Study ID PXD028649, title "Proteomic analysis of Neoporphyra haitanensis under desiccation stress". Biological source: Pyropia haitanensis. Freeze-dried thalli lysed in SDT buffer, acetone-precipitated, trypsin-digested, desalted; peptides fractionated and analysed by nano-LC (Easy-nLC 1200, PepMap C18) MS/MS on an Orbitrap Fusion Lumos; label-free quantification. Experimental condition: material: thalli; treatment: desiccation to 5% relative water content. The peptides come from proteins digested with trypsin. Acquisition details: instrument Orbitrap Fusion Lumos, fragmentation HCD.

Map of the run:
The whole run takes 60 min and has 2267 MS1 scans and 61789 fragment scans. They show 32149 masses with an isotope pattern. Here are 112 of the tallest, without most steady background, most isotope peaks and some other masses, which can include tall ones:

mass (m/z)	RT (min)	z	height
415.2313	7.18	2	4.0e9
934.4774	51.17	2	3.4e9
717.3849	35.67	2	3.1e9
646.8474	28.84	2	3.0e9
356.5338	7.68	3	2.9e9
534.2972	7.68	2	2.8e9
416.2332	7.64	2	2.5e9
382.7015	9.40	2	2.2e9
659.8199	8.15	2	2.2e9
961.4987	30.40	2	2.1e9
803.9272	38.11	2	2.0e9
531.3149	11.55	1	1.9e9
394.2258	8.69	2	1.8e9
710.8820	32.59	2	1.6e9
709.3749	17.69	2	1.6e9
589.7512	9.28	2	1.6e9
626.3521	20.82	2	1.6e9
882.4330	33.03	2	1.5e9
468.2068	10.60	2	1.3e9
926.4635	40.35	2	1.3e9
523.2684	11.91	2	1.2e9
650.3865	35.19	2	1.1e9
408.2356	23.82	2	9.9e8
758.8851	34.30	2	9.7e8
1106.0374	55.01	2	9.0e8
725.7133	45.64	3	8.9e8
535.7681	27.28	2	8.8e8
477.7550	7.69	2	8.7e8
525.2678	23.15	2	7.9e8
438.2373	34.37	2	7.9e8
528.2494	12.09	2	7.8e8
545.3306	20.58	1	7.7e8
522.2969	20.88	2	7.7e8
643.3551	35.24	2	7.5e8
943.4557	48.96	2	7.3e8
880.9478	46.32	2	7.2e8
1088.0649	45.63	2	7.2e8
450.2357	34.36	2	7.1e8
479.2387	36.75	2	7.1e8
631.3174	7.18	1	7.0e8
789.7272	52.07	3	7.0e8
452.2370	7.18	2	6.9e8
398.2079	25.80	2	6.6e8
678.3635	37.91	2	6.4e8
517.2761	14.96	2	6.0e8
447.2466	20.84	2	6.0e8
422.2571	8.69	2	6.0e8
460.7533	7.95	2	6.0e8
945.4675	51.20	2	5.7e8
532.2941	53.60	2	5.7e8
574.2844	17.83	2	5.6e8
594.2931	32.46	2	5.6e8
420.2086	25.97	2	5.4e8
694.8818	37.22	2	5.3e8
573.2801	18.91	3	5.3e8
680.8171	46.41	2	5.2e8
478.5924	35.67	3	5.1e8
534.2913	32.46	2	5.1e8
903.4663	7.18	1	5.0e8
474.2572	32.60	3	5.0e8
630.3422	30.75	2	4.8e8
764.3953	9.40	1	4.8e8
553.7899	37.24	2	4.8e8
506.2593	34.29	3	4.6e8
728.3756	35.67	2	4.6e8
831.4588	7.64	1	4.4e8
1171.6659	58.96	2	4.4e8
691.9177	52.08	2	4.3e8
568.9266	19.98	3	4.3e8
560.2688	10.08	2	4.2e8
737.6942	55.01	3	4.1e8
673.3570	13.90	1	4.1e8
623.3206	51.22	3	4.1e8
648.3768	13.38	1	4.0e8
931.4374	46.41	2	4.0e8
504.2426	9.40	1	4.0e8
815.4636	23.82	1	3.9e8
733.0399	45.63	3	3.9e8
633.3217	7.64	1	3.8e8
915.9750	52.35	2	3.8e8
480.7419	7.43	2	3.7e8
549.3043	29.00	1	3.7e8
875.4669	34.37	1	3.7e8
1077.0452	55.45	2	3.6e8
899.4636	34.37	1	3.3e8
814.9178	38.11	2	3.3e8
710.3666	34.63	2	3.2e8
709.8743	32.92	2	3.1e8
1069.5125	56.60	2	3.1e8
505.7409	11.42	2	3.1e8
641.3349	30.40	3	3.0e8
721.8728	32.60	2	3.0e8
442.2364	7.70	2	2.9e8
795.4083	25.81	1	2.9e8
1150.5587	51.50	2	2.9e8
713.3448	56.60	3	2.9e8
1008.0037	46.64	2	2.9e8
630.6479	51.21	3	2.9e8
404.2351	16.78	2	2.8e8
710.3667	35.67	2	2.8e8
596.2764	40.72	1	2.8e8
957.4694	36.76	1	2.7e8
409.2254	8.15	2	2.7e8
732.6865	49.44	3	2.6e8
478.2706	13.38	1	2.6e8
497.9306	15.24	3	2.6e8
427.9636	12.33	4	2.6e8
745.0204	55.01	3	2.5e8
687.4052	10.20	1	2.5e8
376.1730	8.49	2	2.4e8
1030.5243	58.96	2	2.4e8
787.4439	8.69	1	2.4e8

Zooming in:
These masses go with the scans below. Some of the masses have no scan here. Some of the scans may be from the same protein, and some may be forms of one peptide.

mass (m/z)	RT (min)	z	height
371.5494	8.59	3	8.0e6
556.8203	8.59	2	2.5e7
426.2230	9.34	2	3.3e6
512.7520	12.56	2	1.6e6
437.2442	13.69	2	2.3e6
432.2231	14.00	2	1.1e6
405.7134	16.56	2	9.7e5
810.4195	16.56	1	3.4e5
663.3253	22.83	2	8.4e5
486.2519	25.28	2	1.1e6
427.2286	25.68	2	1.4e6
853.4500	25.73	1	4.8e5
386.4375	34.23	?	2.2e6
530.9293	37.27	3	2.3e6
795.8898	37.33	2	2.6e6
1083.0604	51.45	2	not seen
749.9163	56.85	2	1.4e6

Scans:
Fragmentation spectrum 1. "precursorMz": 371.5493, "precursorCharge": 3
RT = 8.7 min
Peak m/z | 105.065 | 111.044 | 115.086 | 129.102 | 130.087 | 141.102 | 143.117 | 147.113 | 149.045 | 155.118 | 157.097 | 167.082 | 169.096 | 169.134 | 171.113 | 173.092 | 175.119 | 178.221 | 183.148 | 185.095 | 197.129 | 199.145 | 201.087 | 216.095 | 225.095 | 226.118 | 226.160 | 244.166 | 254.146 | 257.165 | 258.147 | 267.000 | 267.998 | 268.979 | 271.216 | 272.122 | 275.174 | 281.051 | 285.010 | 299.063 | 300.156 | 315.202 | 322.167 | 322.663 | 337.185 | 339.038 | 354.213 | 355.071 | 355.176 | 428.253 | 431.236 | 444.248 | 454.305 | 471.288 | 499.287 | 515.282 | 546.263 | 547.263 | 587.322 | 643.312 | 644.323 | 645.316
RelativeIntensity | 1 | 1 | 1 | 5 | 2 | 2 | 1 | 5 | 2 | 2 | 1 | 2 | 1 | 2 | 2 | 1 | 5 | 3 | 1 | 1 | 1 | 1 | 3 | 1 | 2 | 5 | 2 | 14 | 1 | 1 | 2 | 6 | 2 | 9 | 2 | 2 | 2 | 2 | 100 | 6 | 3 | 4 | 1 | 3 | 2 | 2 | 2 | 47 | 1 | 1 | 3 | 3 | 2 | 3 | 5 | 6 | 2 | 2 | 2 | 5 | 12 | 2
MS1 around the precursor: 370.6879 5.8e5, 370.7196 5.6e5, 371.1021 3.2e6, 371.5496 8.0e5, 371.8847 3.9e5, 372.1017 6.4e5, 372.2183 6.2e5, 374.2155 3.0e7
Suggested sequence: KVQLDVDAPK (strong)
Protein: Uncharacterized protein (I4F81_001031, A0ACC3BLS8, Pyropia yezoensis)
Assignments: 147.11 [y1 +K], 244.17 [y2 +P], 315.20 [y3 +A], 644.32 [y6 +DVD], 322.66 [y6 2+], 129.10 [y1-H2O], 130.09 [y1-NH3]

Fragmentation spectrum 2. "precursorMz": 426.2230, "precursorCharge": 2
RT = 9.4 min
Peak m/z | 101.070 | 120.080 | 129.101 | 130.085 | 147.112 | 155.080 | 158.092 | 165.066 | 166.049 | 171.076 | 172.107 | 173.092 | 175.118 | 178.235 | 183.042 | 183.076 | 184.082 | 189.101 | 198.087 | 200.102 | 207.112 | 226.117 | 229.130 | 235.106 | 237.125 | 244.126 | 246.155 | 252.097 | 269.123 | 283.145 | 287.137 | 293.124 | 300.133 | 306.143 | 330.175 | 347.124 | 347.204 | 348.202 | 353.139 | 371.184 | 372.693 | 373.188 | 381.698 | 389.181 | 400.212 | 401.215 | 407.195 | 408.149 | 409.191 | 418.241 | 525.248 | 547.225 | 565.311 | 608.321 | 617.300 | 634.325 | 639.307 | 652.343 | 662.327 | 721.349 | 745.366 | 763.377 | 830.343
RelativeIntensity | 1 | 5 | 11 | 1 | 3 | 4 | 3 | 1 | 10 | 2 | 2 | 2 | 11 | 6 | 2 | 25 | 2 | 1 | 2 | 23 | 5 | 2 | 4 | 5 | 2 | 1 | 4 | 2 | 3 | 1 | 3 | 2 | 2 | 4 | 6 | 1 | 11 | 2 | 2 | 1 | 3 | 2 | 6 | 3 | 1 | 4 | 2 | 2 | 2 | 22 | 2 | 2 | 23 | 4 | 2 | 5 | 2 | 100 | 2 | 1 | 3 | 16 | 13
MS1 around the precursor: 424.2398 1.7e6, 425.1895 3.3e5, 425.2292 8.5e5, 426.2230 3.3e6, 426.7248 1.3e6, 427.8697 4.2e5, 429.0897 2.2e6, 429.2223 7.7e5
Suggested sequence: AQSFATAR (very strong)
Protein: Uncharacterized protein (I4F81_002451, A0ACC3BQG2, Pyropia yezoensis)
Assignments: 175.12 [y1 +R], 246.16 [y2 +A], 347.20 [y3 +T], 418.24 [y4 +A], 565.31 [y5 +F], 652.34 [y6 +S], 200.10 [b2 +AQ], 287.14 [b3 +S], 158.09 [y1-NH3], 229.13 [y2-NH3], 330.18 [y3-NH3], 401.22 [y4-NH3], 634.33 [y6-H2O], 763.38 [y7-NH3], 381.70 [y7-H2O 2+], 183.08 [b2-NH3], 269.12 [b3-H2O], 172.11 [a2], 155.08 [AT-H2O internal], 173.09 [AT internal], 207.11 [SF-CO internal], 235.11 [SF internal], 306.14 [SFA internal], 407.20 [SFAT internal], 101.07 [immonium Q], 120.08 [immonium F]

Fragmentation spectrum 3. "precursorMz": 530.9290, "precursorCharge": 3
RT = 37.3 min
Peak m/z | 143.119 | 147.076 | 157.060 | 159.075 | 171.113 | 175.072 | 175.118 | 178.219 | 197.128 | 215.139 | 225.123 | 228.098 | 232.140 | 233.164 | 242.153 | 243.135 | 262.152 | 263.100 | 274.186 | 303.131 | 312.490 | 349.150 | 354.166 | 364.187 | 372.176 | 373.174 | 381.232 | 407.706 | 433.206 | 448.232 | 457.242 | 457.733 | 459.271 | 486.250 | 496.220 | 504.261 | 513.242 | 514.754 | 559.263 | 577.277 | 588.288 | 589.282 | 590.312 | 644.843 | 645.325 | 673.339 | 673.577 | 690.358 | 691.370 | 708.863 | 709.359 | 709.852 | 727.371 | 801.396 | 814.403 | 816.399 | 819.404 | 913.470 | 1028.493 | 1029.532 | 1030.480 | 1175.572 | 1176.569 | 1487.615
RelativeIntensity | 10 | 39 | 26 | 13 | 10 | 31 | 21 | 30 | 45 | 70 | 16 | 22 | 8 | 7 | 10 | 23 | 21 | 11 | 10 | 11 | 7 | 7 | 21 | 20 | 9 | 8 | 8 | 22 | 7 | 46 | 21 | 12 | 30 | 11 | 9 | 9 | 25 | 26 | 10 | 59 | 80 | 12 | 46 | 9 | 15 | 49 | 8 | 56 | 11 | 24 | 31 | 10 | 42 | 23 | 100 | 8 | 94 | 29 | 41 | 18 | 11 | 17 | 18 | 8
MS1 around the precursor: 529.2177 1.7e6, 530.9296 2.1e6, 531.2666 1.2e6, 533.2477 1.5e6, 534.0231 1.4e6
Suggested sequence: SSAGLFDVSHMGQVR (very strong)
Protein: Uncharacterized protein (I4F81_001143, A0ACC3BKU8, Pyropia yezoensis)
Assignments: 175.12 [y1 +R], 274.19 [y2 +V], 459.27 [y4 +GQ], 590.31 [y5 +M], 727.37 [y6 +H], 364.19 [y6 2+], 814.40 [y7 +S], 407.71 [y7 2+], 913.47 [y8 +V], 457.24 [y8 2+], 1028.49 [y9 +D], 514.75 [y9 2+], 1175.57 [y10 +F], 588.29 [y10 2+], 644.84 [y11 2+ +L], 673.34 [y12 2+ +G], 708.86 [y13 2+ +A], 175.07 [b2 +SS], 303.13 [b4 +AG], 448.23 [y8-H2O 2+], 157.06 [b2-H2O], 228.10 [b3-H2O], 147.08 [a2], 143.12 [GL-CO internal], 171.11 [GL internal], 242.15 [AGL internal], 709.36 [y13 2+ iso1], 1176.57 [y10 iso1]

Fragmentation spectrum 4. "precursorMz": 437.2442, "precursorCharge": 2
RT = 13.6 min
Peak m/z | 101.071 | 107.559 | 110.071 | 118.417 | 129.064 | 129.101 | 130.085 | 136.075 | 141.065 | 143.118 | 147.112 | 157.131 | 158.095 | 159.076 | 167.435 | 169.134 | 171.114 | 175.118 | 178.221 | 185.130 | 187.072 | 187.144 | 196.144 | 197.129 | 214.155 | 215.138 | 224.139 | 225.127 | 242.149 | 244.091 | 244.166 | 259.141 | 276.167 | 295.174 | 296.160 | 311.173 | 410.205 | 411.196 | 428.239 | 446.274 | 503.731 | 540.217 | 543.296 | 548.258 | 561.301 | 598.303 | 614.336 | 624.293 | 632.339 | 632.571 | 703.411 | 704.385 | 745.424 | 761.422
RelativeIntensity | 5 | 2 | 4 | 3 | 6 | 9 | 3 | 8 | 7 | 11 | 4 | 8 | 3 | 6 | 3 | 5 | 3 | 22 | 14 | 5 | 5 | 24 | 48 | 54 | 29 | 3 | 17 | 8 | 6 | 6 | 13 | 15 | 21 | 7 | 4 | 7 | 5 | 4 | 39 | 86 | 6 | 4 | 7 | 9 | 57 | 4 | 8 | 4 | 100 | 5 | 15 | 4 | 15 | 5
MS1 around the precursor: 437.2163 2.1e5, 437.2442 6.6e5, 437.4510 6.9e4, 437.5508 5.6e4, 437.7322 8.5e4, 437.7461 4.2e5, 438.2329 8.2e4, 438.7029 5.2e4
Suggested sequence: QLADGITR (very strong)
Protein: Uncharacterized protein (I4F81_001143, A0ACC3BKU8, Pyropia yezoensis)
Assignments: 175.12 [y1 +R], 276.17 [y2 +T], 446.27 [y4 +GI], 561.30 [y5 +D], 632.34 [y6 +A], 745.42 [y7 +L], 242.15 [b2 +QL], 158.10 [y1-NH3], 259.14 [y2-NH3], 543.30 [y5-H2O], 614.34 [y6-H2O], 224.14 [b2-H2O], 225.13 [b2-NH3], 295.17 [b3-H2O], 296.16 [b3-NH3], 410.21 [b4-H2O], 101.07 [a1], 214.16 [a2], 428.24 [parent-H2O 2+], 143.12 [GI-CO internal], 159.08 [AD-CO internal], 171.11 [GI internal], 185.13 [LA internal], 187.07 [AD internal], 187.14 [IT-CO internal], 197.13 [IT-H2O internal], 215.14 [IT internal]

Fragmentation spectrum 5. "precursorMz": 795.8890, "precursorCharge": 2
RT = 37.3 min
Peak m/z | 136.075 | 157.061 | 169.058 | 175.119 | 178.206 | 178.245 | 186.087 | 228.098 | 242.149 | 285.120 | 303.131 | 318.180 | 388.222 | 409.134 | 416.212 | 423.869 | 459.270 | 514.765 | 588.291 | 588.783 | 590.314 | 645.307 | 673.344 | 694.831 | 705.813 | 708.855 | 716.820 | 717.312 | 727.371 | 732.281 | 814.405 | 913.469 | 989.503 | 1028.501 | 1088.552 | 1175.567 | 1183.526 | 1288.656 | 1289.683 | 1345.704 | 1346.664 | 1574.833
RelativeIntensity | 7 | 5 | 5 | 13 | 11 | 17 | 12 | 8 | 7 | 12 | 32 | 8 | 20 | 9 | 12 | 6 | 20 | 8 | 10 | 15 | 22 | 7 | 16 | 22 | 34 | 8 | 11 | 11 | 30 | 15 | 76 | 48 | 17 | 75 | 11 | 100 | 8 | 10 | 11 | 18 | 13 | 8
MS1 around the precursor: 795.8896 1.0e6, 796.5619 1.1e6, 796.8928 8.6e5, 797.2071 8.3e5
Same neutral mass as scan 3, in a different charge state and at about the same time. Recurring here: scan 3's y6, y7, y8, y9, y10, y10 2+, y12 2+ and y13 2+.
Suggested sequence: SSAGLFDVSHMGQVR (very strong)
Protein: Uncharacterized protein (I4F81_001143, A0ACC3BKU8, Pyropia yezoensis)
Assignments: 175.12 [y1 +R], 459.27 [y4 +GQV], 590.31 [y5 +M], 727.37 [y6 +H], 814.41 [y7 +S], 913.47 [y8 +V], 1028.50 [y9 +D], 1175.57 [y10 +F], 588.29 [y10 2+], 1288.66 [y11 +L], 673.34 [y12 2+ +G], 708.86 [y13 2+ +A], 303.13 [b4], 416.21 [b5 +L], 157.06 [b2-H2O], 228.10 [b3-H2O], 285.12 [b4-H2O], 388.22 [a5], 186.09 [GQ internal], 318.18 [GLF internal]

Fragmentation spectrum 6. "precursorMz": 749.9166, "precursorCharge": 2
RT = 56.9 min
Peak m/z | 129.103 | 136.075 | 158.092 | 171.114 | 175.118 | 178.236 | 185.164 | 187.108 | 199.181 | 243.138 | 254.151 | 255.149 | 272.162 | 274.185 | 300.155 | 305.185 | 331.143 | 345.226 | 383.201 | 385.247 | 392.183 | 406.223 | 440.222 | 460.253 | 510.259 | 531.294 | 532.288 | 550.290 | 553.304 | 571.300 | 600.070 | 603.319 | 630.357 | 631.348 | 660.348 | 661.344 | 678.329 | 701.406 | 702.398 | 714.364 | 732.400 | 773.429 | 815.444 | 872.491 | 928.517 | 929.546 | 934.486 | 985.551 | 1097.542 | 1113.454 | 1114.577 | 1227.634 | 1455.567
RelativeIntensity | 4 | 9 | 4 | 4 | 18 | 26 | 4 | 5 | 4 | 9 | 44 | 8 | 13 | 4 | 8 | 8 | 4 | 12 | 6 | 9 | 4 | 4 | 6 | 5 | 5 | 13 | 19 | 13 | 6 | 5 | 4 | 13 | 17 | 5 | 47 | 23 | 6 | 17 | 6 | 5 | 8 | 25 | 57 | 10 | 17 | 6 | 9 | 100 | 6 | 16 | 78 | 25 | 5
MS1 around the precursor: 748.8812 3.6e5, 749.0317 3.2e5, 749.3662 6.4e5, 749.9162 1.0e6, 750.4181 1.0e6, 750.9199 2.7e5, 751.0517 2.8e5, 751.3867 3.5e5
Suggested sequence: ASLLEGINAVADAVR (very strong)
Protein: Uncharacterized protein (I4F81_008884, A0ACC3C8U4, Pyropia yezoensis)
Assignments: 175.12 [y1 +R], 274.19 [y2 +V], 345.23 [y3 +A], 460.25 [y4 +D], 531.29 [y5 +A], 630.36 [y6 +V], 701.41 [y7 +A], 815.44 [y8 +N], 928.52 [y9 +I], 985.55 [y10 +G], 1114.58 [y11 +E], 272.16 [b3 +ASL], 385.25 [b4 +L], 571.30 [b6 +EG], 158.09 [y1-NH3], 1097.54 [y11-NH3], 254.15 [b3-H2O], 553.30 [b6-H2O], 171.11 [GI internal], 300.16 [LEG internal]

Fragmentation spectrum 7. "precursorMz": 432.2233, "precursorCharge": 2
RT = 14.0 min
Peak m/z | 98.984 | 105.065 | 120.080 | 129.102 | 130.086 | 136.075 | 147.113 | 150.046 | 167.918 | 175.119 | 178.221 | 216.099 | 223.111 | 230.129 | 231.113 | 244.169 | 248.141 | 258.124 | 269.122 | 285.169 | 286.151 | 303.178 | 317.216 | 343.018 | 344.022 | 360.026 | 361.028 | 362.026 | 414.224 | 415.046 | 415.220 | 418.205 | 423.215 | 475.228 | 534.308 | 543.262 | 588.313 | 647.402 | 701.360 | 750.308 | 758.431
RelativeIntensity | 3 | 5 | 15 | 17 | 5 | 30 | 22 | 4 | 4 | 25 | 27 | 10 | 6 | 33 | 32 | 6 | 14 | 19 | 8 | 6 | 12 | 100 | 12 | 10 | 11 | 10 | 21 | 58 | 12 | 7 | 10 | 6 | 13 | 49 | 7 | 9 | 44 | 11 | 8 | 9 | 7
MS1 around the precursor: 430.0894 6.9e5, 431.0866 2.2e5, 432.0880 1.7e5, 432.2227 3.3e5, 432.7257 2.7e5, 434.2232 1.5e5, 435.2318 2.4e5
Suggested sequence: QFLGDQR (strong)
Protein: Uncharacterized protein (I4F81_002451, A0ACC3BQG2, Pyropia yezoensis)
Assignments: 175.12 [y1 +R], 303.18 [y2 +Q], 418.21 [y3 +D], 475.23 [y4 +G], 588.31 [y5 +L], 285.17 [y2-H2O], 286.15 [y2-NH3], 258.12 [b2-H2O], 543.26 [b5-H2O], 248.14 [a2], 423.22 [parent-H2O 2+], 120.08 [immonium F]

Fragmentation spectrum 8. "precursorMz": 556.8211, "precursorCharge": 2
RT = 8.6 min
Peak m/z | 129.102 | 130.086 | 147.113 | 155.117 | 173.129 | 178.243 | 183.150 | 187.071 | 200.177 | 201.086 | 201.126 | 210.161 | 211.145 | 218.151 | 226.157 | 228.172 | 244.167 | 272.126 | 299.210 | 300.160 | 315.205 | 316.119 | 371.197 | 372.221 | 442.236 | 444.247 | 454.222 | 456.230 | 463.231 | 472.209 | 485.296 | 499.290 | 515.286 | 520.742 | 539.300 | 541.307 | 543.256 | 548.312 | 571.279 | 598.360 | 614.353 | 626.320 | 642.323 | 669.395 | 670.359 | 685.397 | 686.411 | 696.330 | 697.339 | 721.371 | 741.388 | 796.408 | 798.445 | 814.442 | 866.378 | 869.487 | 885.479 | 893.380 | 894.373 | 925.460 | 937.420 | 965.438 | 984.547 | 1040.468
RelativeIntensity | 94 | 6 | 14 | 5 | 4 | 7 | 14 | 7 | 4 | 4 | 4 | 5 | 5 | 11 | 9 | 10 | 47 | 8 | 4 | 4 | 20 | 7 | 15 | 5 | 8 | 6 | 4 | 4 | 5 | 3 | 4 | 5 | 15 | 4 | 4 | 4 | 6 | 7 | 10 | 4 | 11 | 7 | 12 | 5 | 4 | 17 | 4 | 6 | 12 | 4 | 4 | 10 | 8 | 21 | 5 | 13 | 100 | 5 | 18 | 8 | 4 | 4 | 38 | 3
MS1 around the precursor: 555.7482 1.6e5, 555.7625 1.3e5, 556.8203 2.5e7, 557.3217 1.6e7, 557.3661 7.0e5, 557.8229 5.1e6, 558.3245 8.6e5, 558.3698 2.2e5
The same neutral mass as scan 1, at another charge and at about the same time. The peaks in common include scan 1's y1, y2 and y3.
Suggested sequence: KVQLDVDAPK (very strong)
Protein: Uncharacterized protein (I4F81_001031, A0ACC3BLS8, Pyropia yezoensis)
Assignments: 147.11 [y1 +K], 244.17 [y2 +P], 315.21 [y3 +A], 885.48 [y8], 984.55 [y9 +V], 228.17 [b2 +KV], 798.45 [b7], 869.49 [b8 +A], 129.10 [y1-H2O], 130.09 [y1-NH3], 226.16 [y2-H2O], 626.32 [y6-H2O], 210.16 [b2-H2O], 211.15 [b2-NH3], 200.18 [a2], 548.31 [parent-NH3 2+]

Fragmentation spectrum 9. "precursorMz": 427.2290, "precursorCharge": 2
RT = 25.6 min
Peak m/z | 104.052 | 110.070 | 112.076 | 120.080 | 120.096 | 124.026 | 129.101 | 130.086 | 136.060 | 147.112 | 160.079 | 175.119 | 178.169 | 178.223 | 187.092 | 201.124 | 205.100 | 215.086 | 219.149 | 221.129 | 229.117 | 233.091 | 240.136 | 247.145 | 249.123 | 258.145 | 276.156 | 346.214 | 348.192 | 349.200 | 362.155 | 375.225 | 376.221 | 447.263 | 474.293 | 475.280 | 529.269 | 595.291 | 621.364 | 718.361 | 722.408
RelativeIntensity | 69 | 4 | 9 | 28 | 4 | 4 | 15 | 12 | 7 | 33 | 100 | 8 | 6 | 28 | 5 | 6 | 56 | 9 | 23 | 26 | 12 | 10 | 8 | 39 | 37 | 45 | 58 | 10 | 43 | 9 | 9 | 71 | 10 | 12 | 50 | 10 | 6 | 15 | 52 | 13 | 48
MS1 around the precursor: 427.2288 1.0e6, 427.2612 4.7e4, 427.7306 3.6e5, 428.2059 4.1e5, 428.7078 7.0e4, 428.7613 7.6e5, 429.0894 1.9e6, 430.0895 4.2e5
Suggested sequence: MTFVVEK (very strong)
Protein: Uncharacterized protein (I4F81_001143, A0ACC3BKU8, Pyropia yezoensis)
Assignments: 147.11 [y1 +K], 276.16 [y2 +E], 375.23 [y3 +V], 474.29 [y4 +V], 621.36 [y5 +F], 722.41 [y6 +T], 129.10 [y1-H2O], 130.09 [y1-NH3], 258.15 [y2-H2O], 215.09 [b2-H2O], 362.16 [b3-H2O], 205.10 [a2], 201.12 [VE-CO internal], 219.15 [FV-CO internal], 221.13 [TF-CO internal], 229.12 [VE internal], 247.15 [FV internal], 249.12 [TF internal], 346.21 [FVV internal], 348.19 [TFV internal], 447.26 [TFVV internal], 104.05 [immonium M], 120.08 [immonium F]

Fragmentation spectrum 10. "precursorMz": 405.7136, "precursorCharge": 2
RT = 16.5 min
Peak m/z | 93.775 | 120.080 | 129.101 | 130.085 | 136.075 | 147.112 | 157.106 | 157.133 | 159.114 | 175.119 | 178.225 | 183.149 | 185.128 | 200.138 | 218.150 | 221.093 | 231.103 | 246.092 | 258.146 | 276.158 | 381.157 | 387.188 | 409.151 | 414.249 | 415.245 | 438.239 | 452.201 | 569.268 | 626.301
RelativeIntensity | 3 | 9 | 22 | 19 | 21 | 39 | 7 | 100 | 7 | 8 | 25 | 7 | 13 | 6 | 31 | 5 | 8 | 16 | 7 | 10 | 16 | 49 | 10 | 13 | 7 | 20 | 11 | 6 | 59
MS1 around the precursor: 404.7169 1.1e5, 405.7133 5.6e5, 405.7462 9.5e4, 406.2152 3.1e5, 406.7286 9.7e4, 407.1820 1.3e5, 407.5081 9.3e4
Suggested sequence: ALGMGYAK (strong)
Protein: Uncharacterized protein (I4F81_001143, A0ACC3BKU8, Pyropia yezoensis)
Assignments: 147.11 [y1 +K], 218.15 [y2 +A], 438.24 [y4 +GY], 569.27 [y5 +M], 626.30 [y6 +G], 185.13 [b2 +AL], 129.10 [y1-H2O], 130.09 [y1-NH3], 200.14 [y2-H2O], 157.13 [a2], 221.09 [GY internal], 246.09 [GMG internal], 409.15 [GMGY internal], 136.08 [immonium Y]

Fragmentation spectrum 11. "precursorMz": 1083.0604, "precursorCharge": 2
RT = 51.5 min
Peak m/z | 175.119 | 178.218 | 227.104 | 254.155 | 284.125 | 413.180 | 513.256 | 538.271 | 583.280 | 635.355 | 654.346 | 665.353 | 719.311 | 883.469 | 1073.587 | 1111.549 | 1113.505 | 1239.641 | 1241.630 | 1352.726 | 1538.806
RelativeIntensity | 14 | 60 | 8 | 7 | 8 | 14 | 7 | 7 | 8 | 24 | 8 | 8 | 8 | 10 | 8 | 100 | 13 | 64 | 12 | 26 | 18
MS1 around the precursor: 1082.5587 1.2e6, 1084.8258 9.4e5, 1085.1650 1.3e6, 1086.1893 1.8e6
Suggested sequence: LSAAGPEWIKPYTDLEFAR with an M+1 precursor (strong)
Protein: Uncharacterized protein (I4F81_002451, A0ACC3BQG2, Pyropia yezoensis)
Assignments: 175.12 [y1 +R], 635.36 [y5], 1111.55 [y9], 1239.64 [y10 +K], 1352.73 [y11 +I], 1538.81 [y12 +W], 254.16 [b3-H2O], 227.10 [PE internal], 284.13 [GPE internal], 413.18 [PEW internal]

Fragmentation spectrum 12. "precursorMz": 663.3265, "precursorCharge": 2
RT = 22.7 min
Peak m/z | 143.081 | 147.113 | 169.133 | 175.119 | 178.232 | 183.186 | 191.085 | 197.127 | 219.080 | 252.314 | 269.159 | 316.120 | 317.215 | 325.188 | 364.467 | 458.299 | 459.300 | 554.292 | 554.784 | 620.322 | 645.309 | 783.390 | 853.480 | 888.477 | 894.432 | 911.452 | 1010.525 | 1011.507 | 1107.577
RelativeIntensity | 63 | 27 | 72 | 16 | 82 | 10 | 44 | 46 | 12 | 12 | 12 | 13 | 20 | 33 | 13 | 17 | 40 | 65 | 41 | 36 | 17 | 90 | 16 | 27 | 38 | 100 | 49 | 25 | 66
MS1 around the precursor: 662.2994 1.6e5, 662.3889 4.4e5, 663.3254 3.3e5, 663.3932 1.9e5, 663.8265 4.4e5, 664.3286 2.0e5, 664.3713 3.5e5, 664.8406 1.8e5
Suggested sequence: SMPVQYSSEGIK (very strong)
Protein: Uncharacterized protein (I4F81_001143, A0ACC3BKU8, Pyropia yezoensis)
Assignments: 147.11 [y1 +K], 317.22 [y3 +GI], 620.32 [y6 +SSE], 783.39 [y7 +Y], 911.45 [y8 +Q], 1010.53 [y9 +V], 1107.58 [y10 +P], 554.29 [y10 2+], 219.08 [b2 +SM], 894.43 [y8-NH3], 191.09 [a2], 169.13 [PV-CO internal], 197.13 [PV internal], 325.19 [PVQ internal]

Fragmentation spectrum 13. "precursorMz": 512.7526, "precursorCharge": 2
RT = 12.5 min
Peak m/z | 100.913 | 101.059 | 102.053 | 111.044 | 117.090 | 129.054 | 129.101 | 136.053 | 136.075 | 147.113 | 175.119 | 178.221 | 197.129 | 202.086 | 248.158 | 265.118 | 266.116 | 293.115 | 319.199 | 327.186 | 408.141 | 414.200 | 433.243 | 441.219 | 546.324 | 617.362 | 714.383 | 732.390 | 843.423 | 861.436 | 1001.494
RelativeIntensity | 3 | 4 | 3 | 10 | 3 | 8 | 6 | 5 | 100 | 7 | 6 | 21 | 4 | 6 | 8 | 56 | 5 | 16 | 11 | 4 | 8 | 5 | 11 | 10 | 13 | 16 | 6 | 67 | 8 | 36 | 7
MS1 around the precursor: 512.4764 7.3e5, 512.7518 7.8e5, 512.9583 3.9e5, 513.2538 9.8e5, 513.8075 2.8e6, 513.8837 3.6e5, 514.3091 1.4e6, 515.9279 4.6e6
Suggested sequence: YEDALNATK (very strong)
Protein: Uncharacterized protein (I4F81_008884, A0ACC3C8U4, Pyropia yezoensis)
Assignments: 147.11 [y1 +K], 248.16 [y2 +T], 319.20 [y3 +A], 433.24 [y4 +N], 546.32 [y5 +L], 617.36 [y6 +A], 732.39 [y7 +D], 861.44 [y8 +E], 293.12 [b2 +YE], 408.14 [b3 +D], 129.10 [y1-H2O], 714.38 [y7-H2O], 843.42 [y8-H2O], 265.12 [a2], 414.20 [DALN internal], 136.08 [immonium Y]

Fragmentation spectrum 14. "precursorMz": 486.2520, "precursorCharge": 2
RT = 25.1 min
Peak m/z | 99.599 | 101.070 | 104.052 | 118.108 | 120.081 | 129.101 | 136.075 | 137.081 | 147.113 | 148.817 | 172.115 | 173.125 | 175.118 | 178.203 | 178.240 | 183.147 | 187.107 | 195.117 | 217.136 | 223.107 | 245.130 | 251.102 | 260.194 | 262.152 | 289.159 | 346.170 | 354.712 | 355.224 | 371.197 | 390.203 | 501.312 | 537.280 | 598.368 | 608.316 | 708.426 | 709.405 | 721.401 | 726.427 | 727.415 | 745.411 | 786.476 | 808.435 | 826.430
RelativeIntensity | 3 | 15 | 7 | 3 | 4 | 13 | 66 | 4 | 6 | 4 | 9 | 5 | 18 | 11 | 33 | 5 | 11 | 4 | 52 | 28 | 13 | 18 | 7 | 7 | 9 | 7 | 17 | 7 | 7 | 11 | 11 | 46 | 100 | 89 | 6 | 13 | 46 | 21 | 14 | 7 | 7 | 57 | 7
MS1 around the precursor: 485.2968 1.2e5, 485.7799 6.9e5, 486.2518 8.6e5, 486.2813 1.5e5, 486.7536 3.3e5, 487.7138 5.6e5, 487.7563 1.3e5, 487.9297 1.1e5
Suggested sequence: YSIAFQSR (very strong)
Protein: Uncharacterized protein (I4F81_002451, A0ACC3BQG2, Pyropia yezoensis)
Assignments: 175.12 [y1 +R], 262.15 [y2 +S], 390.20 [y3 +Q], 537.28 [y4 +F], 608.32 [y5 +A], 721.40 [y6 +I], 808.44 [y7 +S], 251.10 [b2 +YS], 346.17 [b3-H2O], 223.11 [a2], 101.07 [immonium Q], 120.08 [immonium F], 136.08 [immonium Y]

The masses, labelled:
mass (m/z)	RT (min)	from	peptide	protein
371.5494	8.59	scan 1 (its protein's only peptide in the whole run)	KVQLDVDAPK	Uncharacterized protein (A0ACC3BLS8) (rests on one peptide)
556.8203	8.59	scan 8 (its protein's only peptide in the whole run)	KVQLDVDAPK	Uncharacterized protein (A0ACC3BLS8) (rests on one peptide)
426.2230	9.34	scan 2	AQSFATAR	Uncharacterized protein (A0ACC3BQG2)
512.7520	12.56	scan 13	YEDALNATK	Uncharacterized protein (A0ACC3C8U4)
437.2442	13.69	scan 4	QLADGITR	Uncharacterized protein (A0ACC3BKU8)
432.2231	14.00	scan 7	QFLGDQR	Uncharacterized protein (A0ACC3BQG2)
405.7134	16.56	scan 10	ALGMGYAK	Uncharacterized protein (A0ACC3BKU8)
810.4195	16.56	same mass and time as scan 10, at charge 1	ALGMGYAK	Uncharacterized protein (A0ACC3BKU8)
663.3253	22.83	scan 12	SMPVQYSSEGIK	Uncharacterized protein (A0ACC3BKU8)
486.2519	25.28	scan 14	YSIAFQSR	Uncharacterized protein (A0ACC3BQG2)
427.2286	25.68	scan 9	MTFVVEK	Uncharacterized protein (A0ACC3BKU8)
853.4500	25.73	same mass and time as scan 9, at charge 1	MTFVVEK	Uncharacterized protein (A0ACC3BKU8)
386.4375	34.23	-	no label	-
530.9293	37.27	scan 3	SSAGLFDVSHMGQVR	Uncharacterized protein (A0ACC3BKU8)
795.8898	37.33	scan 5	SSAGLFDVSHMGQVR	Uncharacterized protein (A0ACC3BKU8)
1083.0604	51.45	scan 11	LSAAGPEWIKPYTDLEFAR with an M+1 precursor	Uncharacterized protein (A0ACC3BQG2)
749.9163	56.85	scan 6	ASLLEGINAVADAVR	Uncharacterized protein (A0ACC3C8U4)

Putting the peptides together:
- Scans 2, 7, 11 and 14: 4 peptides of Uncharacterized protein (I4F81_002451, A0ACC3BQG2, Pyropia yezoensis). These scans cover residues 106-112, 310-317 and 330-356 of its 838 residues.
- Scans 3, 4, 5, 9, 10 and 12: 5 peptides of Uncharacterized protein (I4F81_001143, A0ACC3BKU8, Pyropia yezoensis). These scans cover residues 74-85, 93-107, 297-304, 307-313 and 346-353 of its 391 residues.
- Scans 6 and 13: 2 peptides of Uncharacterized protein (I4F81_008884, A0ACC3C8U4, Pyropia yezoensis). These scans cover residues 71-85 and 453-461 of its 602 residues.